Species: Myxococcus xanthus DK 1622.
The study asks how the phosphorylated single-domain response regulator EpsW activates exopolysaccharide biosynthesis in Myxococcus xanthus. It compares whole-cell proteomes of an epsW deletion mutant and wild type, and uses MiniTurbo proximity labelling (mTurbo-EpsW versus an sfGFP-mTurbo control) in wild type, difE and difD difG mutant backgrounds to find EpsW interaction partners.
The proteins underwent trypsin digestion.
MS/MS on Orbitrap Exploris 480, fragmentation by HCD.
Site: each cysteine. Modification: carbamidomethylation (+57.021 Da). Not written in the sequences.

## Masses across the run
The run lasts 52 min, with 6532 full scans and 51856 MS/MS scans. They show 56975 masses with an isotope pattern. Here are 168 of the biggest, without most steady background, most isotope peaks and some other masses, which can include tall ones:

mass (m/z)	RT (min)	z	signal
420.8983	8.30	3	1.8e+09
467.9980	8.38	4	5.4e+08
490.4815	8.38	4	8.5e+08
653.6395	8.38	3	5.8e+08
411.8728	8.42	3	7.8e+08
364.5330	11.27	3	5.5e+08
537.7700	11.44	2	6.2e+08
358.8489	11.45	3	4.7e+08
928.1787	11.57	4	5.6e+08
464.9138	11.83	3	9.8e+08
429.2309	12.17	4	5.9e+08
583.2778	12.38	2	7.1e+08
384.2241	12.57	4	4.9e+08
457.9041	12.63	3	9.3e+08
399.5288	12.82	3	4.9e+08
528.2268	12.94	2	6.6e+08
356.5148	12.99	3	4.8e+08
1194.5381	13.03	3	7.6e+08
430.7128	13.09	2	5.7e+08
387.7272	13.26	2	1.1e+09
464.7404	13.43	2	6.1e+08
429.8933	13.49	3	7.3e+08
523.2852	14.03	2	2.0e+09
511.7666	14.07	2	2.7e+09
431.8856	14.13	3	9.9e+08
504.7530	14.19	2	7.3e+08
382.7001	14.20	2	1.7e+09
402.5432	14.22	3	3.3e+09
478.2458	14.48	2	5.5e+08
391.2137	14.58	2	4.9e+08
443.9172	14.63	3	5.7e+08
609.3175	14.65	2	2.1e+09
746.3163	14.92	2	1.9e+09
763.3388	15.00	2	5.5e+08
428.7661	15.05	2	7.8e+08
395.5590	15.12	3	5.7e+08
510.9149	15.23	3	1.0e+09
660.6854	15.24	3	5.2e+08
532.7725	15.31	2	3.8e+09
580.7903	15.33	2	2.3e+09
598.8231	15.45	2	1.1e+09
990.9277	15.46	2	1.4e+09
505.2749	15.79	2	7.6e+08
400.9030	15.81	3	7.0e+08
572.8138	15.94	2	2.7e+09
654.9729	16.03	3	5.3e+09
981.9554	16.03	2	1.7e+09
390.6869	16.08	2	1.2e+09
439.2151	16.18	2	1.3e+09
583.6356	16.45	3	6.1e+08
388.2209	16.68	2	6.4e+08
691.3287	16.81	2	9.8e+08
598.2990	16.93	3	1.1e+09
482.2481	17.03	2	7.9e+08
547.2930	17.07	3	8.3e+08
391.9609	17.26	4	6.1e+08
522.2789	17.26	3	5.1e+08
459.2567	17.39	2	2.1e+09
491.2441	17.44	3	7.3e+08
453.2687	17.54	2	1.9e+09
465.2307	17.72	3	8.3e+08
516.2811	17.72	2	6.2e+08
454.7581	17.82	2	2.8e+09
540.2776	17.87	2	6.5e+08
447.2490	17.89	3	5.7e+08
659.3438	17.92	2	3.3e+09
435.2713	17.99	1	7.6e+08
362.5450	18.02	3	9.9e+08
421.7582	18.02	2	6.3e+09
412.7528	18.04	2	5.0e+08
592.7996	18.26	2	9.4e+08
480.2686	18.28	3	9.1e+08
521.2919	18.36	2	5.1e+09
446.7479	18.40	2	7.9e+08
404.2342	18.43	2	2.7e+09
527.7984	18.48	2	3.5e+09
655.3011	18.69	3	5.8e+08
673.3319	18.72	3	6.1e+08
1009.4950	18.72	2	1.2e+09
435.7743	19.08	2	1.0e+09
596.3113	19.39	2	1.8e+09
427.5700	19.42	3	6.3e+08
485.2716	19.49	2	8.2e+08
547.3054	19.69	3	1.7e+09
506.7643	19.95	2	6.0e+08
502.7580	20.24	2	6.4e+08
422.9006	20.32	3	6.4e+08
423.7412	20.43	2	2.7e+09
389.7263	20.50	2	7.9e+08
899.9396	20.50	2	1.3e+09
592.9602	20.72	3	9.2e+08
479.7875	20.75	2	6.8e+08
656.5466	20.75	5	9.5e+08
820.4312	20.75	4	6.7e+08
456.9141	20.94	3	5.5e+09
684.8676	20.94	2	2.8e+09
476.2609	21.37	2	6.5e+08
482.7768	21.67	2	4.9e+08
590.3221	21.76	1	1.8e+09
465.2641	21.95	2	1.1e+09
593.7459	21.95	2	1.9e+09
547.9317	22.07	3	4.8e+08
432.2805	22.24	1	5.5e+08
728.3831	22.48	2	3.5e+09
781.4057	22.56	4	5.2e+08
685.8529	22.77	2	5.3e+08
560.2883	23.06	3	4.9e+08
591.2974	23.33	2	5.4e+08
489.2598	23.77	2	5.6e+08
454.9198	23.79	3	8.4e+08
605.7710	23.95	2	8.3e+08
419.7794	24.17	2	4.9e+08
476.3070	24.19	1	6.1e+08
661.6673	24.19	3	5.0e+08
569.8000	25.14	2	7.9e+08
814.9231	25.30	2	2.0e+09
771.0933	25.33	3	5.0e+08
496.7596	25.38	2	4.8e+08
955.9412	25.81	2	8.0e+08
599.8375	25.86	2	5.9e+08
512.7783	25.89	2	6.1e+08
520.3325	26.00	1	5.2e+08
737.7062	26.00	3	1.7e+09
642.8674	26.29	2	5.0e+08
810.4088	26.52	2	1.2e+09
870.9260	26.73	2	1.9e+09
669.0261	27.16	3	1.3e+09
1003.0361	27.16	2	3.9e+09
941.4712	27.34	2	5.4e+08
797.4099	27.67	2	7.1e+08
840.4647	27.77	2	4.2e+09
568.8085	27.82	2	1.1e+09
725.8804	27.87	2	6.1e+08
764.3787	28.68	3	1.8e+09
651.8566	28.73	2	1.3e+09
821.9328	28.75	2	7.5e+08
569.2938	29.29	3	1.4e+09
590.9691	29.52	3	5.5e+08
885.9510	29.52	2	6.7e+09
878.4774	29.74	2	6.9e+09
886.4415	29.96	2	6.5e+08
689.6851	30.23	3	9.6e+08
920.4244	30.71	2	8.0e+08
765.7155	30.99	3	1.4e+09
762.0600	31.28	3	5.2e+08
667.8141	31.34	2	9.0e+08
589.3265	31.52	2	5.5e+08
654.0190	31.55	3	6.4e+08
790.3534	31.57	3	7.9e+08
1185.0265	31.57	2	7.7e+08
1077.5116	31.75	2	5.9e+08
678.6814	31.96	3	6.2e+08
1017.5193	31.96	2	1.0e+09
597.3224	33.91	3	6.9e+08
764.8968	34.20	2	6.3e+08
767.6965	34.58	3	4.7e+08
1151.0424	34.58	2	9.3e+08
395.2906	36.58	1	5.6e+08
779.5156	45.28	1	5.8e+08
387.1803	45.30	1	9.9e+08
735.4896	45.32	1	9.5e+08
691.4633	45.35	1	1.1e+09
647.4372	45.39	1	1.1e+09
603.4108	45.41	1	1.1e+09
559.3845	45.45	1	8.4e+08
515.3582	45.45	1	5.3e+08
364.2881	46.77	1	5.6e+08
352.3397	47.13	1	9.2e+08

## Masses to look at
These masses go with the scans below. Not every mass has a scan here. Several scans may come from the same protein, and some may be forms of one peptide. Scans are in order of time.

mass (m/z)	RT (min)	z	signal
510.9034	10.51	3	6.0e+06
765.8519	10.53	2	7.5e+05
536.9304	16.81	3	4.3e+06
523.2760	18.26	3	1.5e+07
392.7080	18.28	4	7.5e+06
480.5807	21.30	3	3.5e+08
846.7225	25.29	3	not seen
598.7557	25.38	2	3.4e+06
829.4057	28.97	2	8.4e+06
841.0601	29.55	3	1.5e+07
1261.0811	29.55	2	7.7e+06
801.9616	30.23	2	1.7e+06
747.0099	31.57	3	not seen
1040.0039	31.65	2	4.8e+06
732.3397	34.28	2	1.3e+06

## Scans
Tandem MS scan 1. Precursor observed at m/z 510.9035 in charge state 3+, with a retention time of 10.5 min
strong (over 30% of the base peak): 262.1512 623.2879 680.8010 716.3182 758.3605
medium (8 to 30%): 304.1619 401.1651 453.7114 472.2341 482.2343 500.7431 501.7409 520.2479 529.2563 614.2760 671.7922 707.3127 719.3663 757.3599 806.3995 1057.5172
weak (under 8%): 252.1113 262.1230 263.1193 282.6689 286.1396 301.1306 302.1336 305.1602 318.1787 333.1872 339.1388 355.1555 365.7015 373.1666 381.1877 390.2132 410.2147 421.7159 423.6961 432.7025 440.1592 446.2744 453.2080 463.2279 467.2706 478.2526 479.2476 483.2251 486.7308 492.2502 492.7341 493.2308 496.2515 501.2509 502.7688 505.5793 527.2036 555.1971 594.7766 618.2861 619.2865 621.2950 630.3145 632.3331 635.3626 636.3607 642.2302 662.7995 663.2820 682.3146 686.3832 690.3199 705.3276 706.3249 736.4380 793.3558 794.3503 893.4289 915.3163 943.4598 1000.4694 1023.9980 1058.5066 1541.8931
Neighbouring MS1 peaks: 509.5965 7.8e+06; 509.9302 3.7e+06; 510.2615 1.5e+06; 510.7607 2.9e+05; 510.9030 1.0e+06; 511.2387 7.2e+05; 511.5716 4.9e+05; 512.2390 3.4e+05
Ion assignments:
int. GGH 252.1113
y2 262.1512
b3 286.1396
y3 333.1872
int. GGHS 339.1388
y4 446.2744
y9-H2O 2+ 463.2279
y9 2+ 472.2341
y10 2+ 500.7431
y11-H2O 2+ 520.2479
y11 2+ 529.2563
y12 2+ 594.7766
y13-H2O 2+ 614.2760
y13 2+ 623.2879
y6 632.3331
y14-H2O 2+ 671.7922
y14 2+ 680.8010
y15-H2O 2+ 707.3127
y15 2+ 716.3182
y7 719.3663
y8 806.3995
y9 943.4598
y10 1000.4694
y11 1057.5172
Possible sequences:
#1 VADGMGGHSSGEIASR: confident

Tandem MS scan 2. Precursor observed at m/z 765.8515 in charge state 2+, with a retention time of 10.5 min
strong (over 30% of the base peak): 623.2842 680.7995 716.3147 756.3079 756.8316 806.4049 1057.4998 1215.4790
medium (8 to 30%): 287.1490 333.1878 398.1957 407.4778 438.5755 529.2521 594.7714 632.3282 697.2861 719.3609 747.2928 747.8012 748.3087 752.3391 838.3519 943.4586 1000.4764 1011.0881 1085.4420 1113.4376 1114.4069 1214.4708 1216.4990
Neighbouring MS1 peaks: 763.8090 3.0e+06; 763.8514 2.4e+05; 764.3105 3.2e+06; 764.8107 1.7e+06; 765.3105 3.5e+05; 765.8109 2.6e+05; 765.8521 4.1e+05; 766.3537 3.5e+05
The same neutral mass as scan 1, in a different charge state and at about the same time. Shared peaks include scan 1's y9, y10, y11, y11 2+, y12 2+, y13 2+, y14 2+ and y15 2+.
Ion assignments:
y3 333.1878
y11 2+ 529.2521
y12 2+ 594.7714
y13 2+ 623.2842
y6 632.3282
y14 2+ 680.7995
y15 2+ 716.3147
y7 719.3609
y8 806.4049
y9 943.4586
y10 1000.4764
y11 1057.4998
b12 1085.4420
Possible sequences:
#1 VADGMGGHSSGEIASR: confident

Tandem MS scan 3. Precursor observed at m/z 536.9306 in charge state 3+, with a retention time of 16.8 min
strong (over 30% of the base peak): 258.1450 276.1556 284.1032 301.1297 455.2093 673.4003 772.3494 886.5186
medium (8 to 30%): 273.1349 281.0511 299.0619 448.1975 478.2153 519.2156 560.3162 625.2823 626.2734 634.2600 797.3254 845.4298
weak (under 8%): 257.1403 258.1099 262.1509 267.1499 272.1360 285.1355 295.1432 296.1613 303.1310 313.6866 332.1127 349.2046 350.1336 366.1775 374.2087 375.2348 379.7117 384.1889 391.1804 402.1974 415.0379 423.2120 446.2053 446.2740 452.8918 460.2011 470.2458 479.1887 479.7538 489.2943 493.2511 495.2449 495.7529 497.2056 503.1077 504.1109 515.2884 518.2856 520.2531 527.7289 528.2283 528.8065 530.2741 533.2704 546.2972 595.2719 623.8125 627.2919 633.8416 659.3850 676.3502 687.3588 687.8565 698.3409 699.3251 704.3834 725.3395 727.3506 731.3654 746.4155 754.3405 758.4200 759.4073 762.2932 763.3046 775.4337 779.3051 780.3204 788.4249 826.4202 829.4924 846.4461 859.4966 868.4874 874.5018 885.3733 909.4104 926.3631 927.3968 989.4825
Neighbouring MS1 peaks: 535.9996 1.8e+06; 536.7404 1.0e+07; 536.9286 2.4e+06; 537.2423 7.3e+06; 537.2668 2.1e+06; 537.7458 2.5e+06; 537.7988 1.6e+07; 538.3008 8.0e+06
Ion assignments:
y2 262.1509
y9 2+ 495.2449
y5 533.2704
y12 2+ 623.8125
y7 727.3506
y14 2+ 731.3654
y8 826.4202
y9 989.4825
Possible sequences:
#1 FSQSAVYVGHVGDSR: tentative

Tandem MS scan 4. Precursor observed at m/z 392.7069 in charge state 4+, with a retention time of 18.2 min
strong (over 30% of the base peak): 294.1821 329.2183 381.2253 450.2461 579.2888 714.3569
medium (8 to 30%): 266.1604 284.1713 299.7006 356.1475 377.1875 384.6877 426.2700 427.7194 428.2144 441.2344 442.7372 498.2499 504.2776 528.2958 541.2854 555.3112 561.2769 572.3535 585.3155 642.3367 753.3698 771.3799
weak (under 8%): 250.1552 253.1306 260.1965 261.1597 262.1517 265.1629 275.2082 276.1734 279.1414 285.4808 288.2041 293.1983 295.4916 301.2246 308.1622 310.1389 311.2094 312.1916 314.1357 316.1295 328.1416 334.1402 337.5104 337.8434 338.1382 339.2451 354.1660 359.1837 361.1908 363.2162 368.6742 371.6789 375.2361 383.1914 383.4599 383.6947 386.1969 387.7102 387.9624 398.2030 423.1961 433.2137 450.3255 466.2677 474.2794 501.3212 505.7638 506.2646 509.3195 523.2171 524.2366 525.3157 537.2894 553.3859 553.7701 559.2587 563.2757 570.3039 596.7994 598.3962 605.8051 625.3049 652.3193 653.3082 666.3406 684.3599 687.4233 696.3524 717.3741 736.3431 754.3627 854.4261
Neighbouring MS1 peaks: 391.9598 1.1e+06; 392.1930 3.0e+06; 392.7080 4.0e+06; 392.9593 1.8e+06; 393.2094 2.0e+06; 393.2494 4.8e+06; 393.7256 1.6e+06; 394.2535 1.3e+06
Ion assignments:
y2-H2O 266.1604
y2 284.1713
y7 3+ 295.4916
a3 301.2246
b3-H2O 311.2094
b3-NH3 312.1916
int. SPE 314.1357
b3 329.2183
int. PEE-H2O 338.1382
int. PEE 356.1475
y3-H2O 363.2162
y6-H2O 2+ 377.1875
y3 381.2253
y6 2+ 386.1969
b4 426.2700
y7 2+ 442.7372
y8-H2O 2+ 498.2499
y4 528.2958
b5 555.3112
y5-NH3 625.3049
y5 642.3367
b6-H2O 666.3406
b6 684.3599
y6-H2O 753.3698
y6-NH3 754.3627
y6 771.3799
Possible sequences:
#1 KLSPEEIENFPHK: confident

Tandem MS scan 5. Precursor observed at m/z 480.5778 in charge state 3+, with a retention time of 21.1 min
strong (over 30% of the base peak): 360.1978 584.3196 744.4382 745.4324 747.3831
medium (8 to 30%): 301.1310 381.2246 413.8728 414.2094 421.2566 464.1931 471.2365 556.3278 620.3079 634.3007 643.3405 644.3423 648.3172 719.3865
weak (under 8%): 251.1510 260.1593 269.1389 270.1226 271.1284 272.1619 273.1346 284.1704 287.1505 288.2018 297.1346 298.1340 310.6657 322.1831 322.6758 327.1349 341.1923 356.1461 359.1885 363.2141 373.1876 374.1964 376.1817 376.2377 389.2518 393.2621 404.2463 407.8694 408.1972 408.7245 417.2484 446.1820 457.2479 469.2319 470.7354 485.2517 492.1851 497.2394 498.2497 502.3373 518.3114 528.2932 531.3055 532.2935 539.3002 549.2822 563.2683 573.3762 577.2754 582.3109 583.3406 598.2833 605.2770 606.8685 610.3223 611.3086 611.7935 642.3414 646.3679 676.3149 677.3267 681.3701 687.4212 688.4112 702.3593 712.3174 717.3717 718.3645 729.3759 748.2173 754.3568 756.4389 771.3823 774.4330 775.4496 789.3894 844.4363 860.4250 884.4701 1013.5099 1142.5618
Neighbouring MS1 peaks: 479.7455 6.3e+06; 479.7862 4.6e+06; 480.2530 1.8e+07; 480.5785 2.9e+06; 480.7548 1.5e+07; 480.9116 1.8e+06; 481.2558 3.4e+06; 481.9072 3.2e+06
Compared with scan 4, the neutral mass is about 128.09 Da lighter. Recurring here: scan 4's y2, y3, y4, y5 and y6.
Ion assignments:
y2 284.1704
y3-H2O 363.2141
y3 381.2246
y10 3+ 413.8728
y10 3+ 13C 414.2094
y8-H2O 2+ 498.2497
y4 528.2932
y9-NH3 2+ 563.2683
y10-H2O 2+ 611.3086
y10-NH3 2+ 611.7935
y10 2+ 620.3079
y5 642.3414
y6-NH3 754.3568
y6 771.3823
y7 884.4701
y8 1013.5099
y9 1142.5618
Possible sequences:
#1 LSPEEIENFPHK: fairly confident

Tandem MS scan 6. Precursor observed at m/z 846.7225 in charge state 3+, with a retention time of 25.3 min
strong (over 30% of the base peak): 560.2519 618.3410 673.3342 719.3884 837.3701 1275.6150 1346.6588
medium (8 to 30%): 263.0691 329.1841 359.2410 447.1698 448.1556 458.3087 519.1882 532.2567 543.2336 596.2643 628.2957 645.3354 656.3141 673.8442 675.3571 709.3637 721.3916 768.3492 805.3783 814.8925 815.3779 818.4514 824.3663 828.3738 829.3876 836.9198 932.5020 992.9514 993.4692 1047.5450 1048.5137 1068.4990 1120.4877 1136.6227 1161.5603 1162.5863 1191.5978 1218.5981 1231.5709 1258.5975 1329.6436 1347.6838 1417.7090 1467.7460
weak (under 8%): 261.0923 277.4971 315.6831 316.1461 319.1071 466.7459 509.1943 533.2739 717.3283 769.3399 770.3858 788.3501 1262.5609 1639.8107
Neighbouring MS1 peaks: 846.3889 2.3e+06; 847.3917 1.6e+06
Ion assignments:
int. DM(ox) 263.0691
b3 319.1071
int. SQL 329.1841
y3 359.2410
b4 447.1698
y4 458.3087
y8 2+ 466.7459
a5 532.2567
b5-NH3 543.2336
b5 560.2519
y5 618.3410
b6-NH3 656.3141
b6 673.3342
y6 719.3884
b7 788.3501
y7 818.4514
y8 932.5020
y9 1047.5450
b10 1120.4877
y10 1161.5603
y11 1218.5981
y12-NH3 1258.5975
b12 1262.5609
y12 1275.6150
y13-NH3 1329.6436
y13 1346.6588
y14 1417.7090
Possible sequences:
#1 ACSQLIDM(ox)ANAAGGNDNVTCVLAR at M+1: confident

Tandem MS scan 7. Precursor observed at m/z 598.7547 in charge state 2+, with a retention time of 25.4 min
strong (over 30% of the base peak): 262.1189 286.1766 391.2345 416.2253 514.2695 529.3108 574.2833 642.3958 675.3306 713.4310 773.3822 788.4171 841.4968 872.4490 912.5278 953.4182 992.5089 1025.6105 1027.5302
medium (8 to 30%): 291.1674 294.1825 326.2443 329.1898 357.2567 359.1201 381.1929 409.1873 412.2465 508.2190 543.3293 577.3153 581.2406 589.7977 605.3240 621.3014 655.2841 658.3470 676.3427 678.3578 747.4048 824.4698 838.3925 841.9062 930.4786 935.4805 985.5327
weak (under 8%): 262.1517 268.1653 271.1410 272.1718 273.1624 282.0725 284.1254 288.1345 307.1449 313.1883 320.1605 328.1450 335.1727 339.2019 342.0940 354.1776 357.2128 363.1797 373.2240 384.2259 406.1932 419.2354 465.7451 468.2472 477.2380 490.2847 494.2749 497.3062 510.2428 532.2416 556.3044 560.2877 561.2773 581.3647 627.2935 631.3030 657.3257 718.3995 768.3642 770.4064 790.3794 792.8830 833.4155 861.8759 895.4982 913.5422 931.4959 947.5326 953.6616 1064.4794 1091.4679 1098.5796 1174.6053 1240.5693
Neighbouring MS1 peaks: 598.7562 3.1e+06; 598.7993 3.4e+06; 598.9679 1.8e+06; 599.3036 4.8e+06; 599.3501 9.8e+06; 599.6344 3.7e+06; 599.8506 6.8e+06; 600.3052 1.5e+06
Ion assignments:
y2 294.1825
b3-NH3 342.0940
b3 359.1201
y3-H2O 373.2240
y3 391.2345
y8-H2O 2+ 532.2416
y4-NH3 560.2877
y4 577.3153
y5 678.3578
y6 838.3925
y7 953.4182
Possible sequences:
#1 DQDCTWPFK: fairly confident
Apparently also in the isolation window: GFGFITPADGSK [z=2] - b3 262.1189, y3 291.1674, y4 406.1932, b4 409.1873, y6 574.2833, y7 675.3306, y8 788.4171, y9 935.4805, y10 992.5089

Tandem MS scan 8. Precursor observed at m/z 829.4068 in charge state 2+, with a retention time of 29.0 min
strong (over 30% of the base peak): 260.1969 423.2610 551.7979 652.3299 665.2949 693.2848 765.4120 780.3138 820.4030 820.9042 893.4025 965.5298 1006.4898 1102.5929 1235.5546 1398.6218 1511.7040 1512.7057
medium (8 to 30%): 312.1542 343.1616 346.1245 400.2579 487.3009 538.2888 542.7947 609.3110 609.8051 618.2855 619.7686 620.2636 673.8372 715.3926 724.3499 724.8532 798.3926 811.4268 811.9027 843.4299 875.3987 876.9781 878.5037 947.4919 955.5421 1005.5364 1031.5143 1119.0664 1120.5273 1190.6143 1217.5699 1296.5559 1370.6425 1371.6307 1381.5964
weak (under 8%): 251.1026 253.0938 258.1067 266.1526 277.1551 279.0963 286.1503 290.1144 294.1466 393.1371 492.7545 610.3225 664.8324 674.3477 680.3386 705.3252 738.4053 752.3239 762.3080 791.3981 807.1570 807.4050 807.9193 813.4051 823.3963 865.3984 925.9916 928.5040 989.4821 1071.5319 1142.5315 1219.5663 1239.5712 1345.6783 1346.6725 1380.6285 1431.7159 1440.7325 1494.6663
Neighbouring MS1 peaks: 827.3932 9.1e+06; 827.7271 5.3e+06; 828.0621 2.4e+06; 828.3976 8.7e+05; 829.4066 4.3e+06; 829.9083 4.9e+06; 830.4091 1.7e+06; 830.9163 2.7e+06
Ion assignments:
int. DY-CO 251.1026
int. DH 253.0938
y2 260.1969
int. YL 277.1551
int. DY 279.0963
b3-H2O 294.1466
b3 312.1542
int. LND 343.1616
int. TED 346.1245
y3 423.2610
y4 538.2888
y9-H2O 2+ 542.7947
y9 2+ 551.7979
y10 2+ 609.3110
b11 2+ 618.2855
y5 652.3299
y11-H2O 2+ 664.8324
y11 2+ 673.8372
b6 693.2848
y12 2+ 724.3499
y12 2+ 13C 724.8532
a7 752.3239
b7-H2O 762.3080
y6 765.4120
b7 780.3138
parent-H2O 2+ 820.4030
parent-NH3 2+ 820.9042
b8-H2O 875.3987
y7 878.5037
b8 893.4025
y8 965.5298
b9 1006.4898
y9 1102.5929
b10 1120.5273
b11 1235.5546
y11 1346.6725
b12-NH3 1381.5964
b12 1398.6218
b13-NH3 1494.6663
b13 1511.7040
b13 13C 1512.7057
Possible sequences:
#1 (pyro)-QVTEDHSLLNDYLK: confident

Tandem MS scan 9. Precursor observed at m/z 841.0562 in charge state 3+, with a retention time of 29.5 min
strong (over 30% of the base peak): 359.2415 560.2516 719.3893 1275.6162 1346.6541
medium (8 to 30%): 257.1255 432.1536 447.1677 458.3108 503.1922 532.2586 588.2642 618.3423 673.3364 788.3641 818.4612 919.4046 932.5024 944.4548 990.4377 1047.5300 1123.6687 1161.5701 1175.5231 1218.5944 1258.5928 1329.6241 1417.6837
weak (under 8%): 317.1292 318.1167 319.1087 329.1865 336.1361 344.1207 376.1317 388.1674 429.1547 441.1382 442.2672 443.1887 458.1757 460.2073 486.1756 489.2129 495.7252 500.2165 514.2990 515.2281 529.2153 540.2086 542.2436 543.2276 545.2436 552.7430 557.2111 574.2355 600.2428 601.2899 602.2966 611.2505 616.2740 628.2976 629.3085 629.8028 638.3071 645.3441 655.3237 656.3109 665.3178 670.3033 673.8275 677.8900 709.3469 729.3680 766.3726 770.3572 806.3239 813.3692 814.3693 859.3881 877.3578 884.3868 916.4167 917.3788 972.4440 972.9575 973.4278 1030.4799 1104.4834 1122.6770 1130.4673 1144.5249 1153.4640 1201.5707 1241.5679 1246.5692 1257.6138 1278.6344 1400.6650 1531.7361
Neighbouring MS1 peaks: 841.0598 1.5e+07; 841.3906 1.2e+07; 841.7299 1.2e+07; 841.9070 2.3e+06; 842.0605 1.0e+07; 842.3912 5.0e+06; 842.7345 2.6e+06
Ion assignments:
int. ANA 257.1255
int. MAN 317.1292
b3 319.1087
int. NDN 344.1207
y3 359.2415
int. CSQ 376.1317
int. MANA 388.1674
b4-H2O 429.1547
int. DMAN 432.1536
int. SQLI 442.2672
int. NDNV 443.1887
b4 447.1677
y4 458.3108
int. CSQL 489.2129
a5 532.2586
b5-H2O 542.2436
b5-NH3 543.2276
b5 560.2516
y11-NH3 2+ 601.2899
y5 618.3423
y12-H2O 2+ 629.3085
y12-NH3 2+ 629.8028
y12 2+ 638.3071
a6 645.3441
b6-H2O 655.3237
b6-NH3 656.3109
y13-NH3 2+ 665.3178
b6 673.3364
y13 2+ 673.8275
y14 2+ 709.3469
y6 719.3893
y15 2+ 766.3726
b7-H2O 770.3572
b7 788.3641
y7 818.4612
y18-NH3 2+ 916.4167
b8 919.4046
y8 932.5024
y19-NH3 2+ 972.9575
b9 990.4377
y9 1047.5300
b10 1104.4834
y10 1161.5701
b11 1175.5231
y11-NH3 1201.5707
y11 1218.5944
b12 1246.5692
y12-H2O 1257.6138
y12-NH3 1258.5928
y12 1275.6162
y13-NH3 1329.6241
y13 1346.6541
y14-NH3 1400.6650
y14 1417.6837
y15 1531.7361
Possible sequences:
#1 ACSQLIDMANAAGGNDNVTCVLAR: confident

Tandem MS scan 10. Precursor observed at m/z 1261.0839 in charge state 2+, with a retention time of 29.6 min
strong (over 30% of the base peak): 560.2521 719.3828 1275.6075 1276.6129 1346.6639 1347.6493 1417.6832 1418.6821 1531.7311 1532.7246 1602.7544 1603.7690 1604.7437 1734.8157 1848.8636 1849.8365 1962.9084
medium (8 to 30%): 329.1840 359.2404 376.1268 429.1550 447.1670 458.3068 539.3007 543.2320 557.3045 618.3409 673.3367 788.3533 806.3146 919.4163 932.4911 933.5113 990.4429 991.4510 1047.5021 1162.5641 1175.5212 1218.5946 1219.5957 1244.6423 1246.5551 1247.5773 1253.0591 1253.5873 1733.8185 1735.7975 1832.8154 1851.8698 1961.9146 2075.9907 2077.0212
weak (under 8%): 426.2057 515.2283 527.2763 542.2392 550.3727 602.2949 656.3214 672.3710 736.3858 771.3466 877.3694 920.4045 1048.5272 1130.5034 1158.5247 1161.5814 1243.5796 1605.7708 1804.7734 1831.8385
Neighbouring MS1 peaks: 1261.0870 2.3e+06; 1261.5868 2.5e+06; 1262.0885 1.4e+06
The same neutral mass as scan 9, in a different charge state and at about the same time. Shared peaks include scan 9's y6, y8, y10, y11, y12, y13, y14 and y15.
Ion assignments:
int. SQL 329.1840
y3 359.2404
int. CSQ 376.1268
b4-H2O 429.1550
b4 447.1670
y4 458.3068
b5-H2O 542.2392
b5-NH3 543.2320
b5 560.2521
y5 618.3409
b6 673.3367
y6 719.3828
b7-NH3 771.3466
b7 788.3533
b8 919.4163
y8 932.4911
b9 990.4429
y10 1161.5814
b11 1175.5212
y11 1218.5946
y11 13C 1219.5957
b12 1246.5551
y12 1275.6075
y12 13C 1276.6129
y13 1346.6639
y14 1417.6832
y14 13C 1418.6821
y15 1531.7311
y16 1602.7544
y16 13C 1603.7690
y17 1733.8185
y17 13C 1734.8157
y18-NH3 1831.8385
y18 1848.8636
y19 1961.9146
Possible sequences:
#1 ACSQLIDMANAAGGNDNVTCVLAR: confident

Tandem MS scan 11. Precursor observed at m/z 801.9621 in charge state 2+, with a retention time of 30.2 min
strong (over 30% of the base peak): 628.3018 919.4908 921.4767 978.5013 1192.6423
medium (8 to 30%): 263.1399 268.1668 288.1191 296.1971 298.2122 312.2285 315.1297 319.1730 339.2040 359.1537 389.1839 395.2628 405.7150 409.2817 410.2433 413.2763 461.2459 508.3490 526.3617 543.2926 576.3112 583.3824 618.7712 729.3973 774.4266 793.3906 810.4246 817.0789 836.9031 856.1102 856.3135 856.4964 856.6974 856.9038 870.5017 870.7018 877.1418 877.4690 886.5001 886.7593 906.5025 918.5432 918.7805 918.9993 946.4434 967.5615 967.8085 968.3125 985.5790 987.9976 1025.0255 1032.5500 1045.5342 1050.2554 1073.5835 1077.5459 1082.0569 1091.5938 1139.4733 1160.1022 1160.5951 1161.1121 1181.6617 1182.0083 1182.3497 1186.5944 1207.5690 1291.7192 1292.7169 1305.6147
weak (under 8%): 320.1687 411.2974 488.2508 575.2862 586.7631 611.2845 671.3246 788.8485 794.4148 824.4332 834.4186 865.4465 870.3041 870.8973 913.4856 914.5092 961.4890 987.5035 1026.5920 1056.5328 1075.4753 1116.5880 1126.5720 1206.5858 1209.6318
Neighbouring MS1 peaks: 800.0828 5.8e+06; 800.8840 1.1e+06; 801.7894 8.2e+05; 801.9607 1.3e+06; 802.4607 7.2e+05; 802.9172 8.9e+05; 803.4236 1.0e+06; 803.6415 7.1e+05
Ion assignments:
int. LGP 268.1668
b3 312.2285
y3 319.1730
b4 411.2974
int. LVVT 413.2763
y9 2+ 461.2459
y6-NH3 611.2845
y6 628.3018
y8 824.4332
y9 921.4767
y10-NH3 961.4890
y10 978.5013
y11-H2O 1073.5835
y11 1091.5938
y12 1192.6423
y13 1291.7192
y13 13C 1292.7169
Possible sequences:
#1 VLVVTLGPPVPPDGSR: confident

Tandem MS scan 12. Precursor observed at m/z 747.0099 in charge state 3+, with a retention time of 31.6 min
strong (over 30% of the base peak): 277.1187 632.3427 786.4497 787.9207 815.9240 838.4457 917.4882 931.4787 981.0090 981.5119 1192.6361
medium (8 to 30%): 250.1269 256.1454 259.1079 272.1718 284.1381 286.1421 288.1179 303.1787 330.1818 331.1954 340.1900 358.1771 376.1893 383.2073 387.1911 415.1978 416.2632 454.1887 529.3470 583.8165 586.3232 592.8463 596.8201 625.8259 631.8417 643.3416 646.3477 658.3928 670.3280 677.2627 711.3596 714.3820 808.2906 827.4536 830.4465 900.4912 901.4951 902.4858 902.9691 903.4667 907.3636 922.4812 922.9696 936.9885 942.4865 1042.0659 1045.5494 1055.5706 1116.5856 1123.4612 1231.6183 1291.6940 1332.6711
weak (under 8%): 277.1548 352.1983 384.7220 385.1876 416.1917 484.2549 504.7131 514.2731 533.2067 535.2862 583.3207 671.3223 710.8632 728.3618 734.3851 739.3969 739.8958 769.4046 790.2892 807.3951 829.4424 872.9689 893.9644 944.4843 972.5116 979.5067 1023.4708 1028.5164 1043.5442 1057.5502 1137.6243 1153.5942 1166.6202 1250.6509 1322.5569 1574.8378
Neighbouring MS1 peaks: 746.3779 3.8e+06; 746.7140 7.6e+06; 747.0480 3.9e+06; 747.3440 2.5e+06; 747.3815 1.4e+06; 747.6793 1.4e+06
Ion assignments:
y2 303.1787
y6-H2O 2+ 384.7220
y3 416.2632
y8-H2O 2+ 514.2731
y4 529.3470
b5 533.2067
y5 658.3928
b7 677.2627
y6 786.4497
b8-H2O 790.2892
b8 808.2906
b9 907.3636
y7 917.4882
y8-NH3 1028.5164
y8 1045.5494
y9 1116.5856
b11 1123.4612
y10 1231.6183
b13 1322.5569
y11 1332.6711
Possible sequences:
#1 CSDGLSGMVTDAQMQEILQR: confident

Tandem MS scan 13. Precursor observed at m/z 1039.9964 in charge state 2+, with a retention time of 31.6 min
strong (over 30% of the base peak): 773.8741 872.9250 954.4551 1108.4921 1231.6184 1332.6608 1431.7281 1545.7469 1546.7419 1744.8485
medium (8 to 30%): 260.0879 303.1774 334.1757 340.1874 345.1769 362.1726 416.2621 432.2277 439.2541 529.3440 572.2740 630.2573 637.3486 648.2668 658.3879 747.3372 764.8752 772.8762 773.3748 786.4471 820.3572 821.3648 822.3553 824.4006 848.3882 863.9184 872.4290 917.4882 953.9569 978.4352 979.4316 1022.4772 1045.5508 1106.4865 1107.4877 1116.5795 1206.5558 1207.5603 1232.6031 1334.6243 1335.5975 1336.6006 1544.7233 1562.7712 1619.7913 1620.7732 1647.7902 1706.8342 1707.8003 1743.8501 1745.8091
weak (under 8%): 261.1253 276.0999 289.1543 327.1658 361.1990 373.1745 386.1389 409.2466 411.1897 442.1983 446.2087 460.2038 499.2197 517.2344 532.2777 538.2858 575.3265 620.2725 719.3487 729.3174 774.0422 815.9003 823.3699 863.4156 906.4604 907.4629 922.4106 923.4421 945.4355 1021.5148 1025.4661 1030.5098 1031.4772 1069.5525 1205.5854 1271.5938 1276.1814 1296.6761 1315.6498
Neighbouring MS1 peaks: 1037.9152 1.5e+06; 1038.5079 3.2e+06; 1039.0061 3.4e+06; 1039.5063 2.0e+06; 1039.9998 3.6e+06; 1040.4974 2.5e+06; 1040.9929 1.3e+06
Compared with scan 12, this peptide measures about 160.03 Da lighter. Recurring here: scan 12's y4, y5, y6, y7, y8, y9, y10 and y11. Moved by the same mass: scan 12's b5 to 373.1745 (b4 here), b8 to 648.2668 (b7 here), b9 to 747.3372 (b8 here).
Ion assignments:
b3 260.0879
int. SGM 276.0999
y2 303.1774
a4 345.1769
b4 373.1745
y3 416.2621
b5-H2O 442.1983
b5 460.2038
b6-H2O 499.2197
y4 529.3440
a7 620.2725
b7-H2O 630.2573
b7 648.2668
y5 658.3879
b8-H2O 729.3174
b8 747.3372
y13-H2O 2+ 772.8762
y13-NH3 2+ 773.3748
y6 786.4471
b9 848.3882
y7 917.4882
parent-NH3 2+ 1031.4772
y8 1045.5508
y9 1116.5795
y10 1231.6184
y11-NH3 1315.6498
y11 1332.6608
y12 1431.7281
y13-NH3 1545.7469
y13-NH3 13C 1546.7419
y13 1562.7712
y14 1619.7913
y15 1706.8342
Possible sequences:
#1 SDGLSGMVTDAQMQEILQR: confident

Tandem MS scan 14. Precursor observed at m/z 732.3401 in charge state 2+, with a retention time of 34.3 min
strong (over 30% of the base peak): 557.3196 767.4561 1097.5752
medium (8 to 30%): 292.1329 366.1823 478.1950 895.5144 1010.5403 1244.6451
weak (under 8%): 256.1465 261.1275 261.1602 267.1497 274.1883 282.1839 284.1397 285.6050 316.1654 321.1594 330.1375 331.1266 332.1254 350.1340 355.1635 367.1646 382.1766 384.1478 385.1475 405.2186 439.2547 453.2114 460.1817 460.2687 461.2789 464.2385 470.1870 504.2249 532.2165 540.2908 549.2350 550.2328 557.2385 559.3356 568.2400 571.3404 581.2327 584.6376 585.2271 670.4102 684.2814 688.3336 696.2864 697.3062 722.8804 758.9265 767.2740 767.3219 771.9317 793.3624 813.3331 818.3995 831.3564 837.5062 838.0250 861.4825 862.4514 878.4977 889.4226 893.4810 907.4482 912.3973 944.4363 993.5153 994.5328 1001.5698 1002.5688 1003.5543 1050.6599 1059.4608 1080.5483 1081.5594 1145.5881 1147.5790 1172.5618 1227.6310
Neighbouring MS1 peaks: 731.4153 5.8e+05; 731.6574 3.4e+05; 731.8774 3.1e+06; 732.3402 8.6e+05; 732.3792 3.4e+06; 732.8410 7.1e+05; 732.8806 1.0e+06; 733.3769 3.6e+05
Ion assignments:
y2 292.1329
y3 405.2186
b7 813.3331
b8 912.3973
b9 1059.4608
b10 1172.5618
Possible sequences:
#1 VEPQEDDVFLLC: tentative

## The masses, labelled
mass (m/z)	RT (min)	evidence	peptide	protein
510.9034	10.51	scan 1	VADGMGGHSSGEIASR	pph1
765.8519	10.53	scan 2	VADGMGGHSSGEIASR	pph1
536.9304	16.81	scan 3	FSQSAVYVGHVGDSR (only a guess)	pph1, if the peptide is right
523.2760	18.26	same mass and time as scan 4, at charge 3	KLSPEEIENFPHK	pph1
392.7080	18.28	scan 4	KLSPEEIENFPHK	pph1
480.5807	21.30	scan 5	LSPEEIENFPHK	pph1
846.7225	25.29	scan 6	ACSQLIDM(ox)ANAAGGNDNVTCVLAR at M+1	pph1
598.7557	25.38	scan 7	DQDCTWPFK	pph1
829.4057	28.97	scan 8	(pyro)-QVTEDHSLLNDYLK	pph1
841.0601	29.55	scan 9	ACSQLIDMANAAGGNDNVTCVLAR	pph1
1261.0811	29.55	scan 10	ACSQLIDMANAAGGNDNVTCVLAR	pph1
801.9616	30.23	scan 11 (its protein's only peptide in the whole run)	VLVVTLGPPVPPDGSR	Uncharacterized protein (Q1D6Y4) (rests on one peptide)
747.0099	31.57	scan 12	CSDGLSGMVTDAQMQEILQR	pph1
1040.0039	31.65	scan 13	SDGLSGMVTDAQMQEILQR	pph1
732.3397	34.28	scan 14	VEPQEDDVFLLC (uncertain)	pph1, if the peptide is right

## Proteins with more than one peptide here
- Scans 1, 2, 4, 5, 6, 7, 8, 9, 10, 12 and 13: 8 peptides of Protein phosphatase 1 (pph1, Q1DAQ0). These scans cover residues 33-48, 64-72, 142-155, 158-170, 201-220 and 227-250 of its 254 residues. Scans 3 and 14 may belong here too.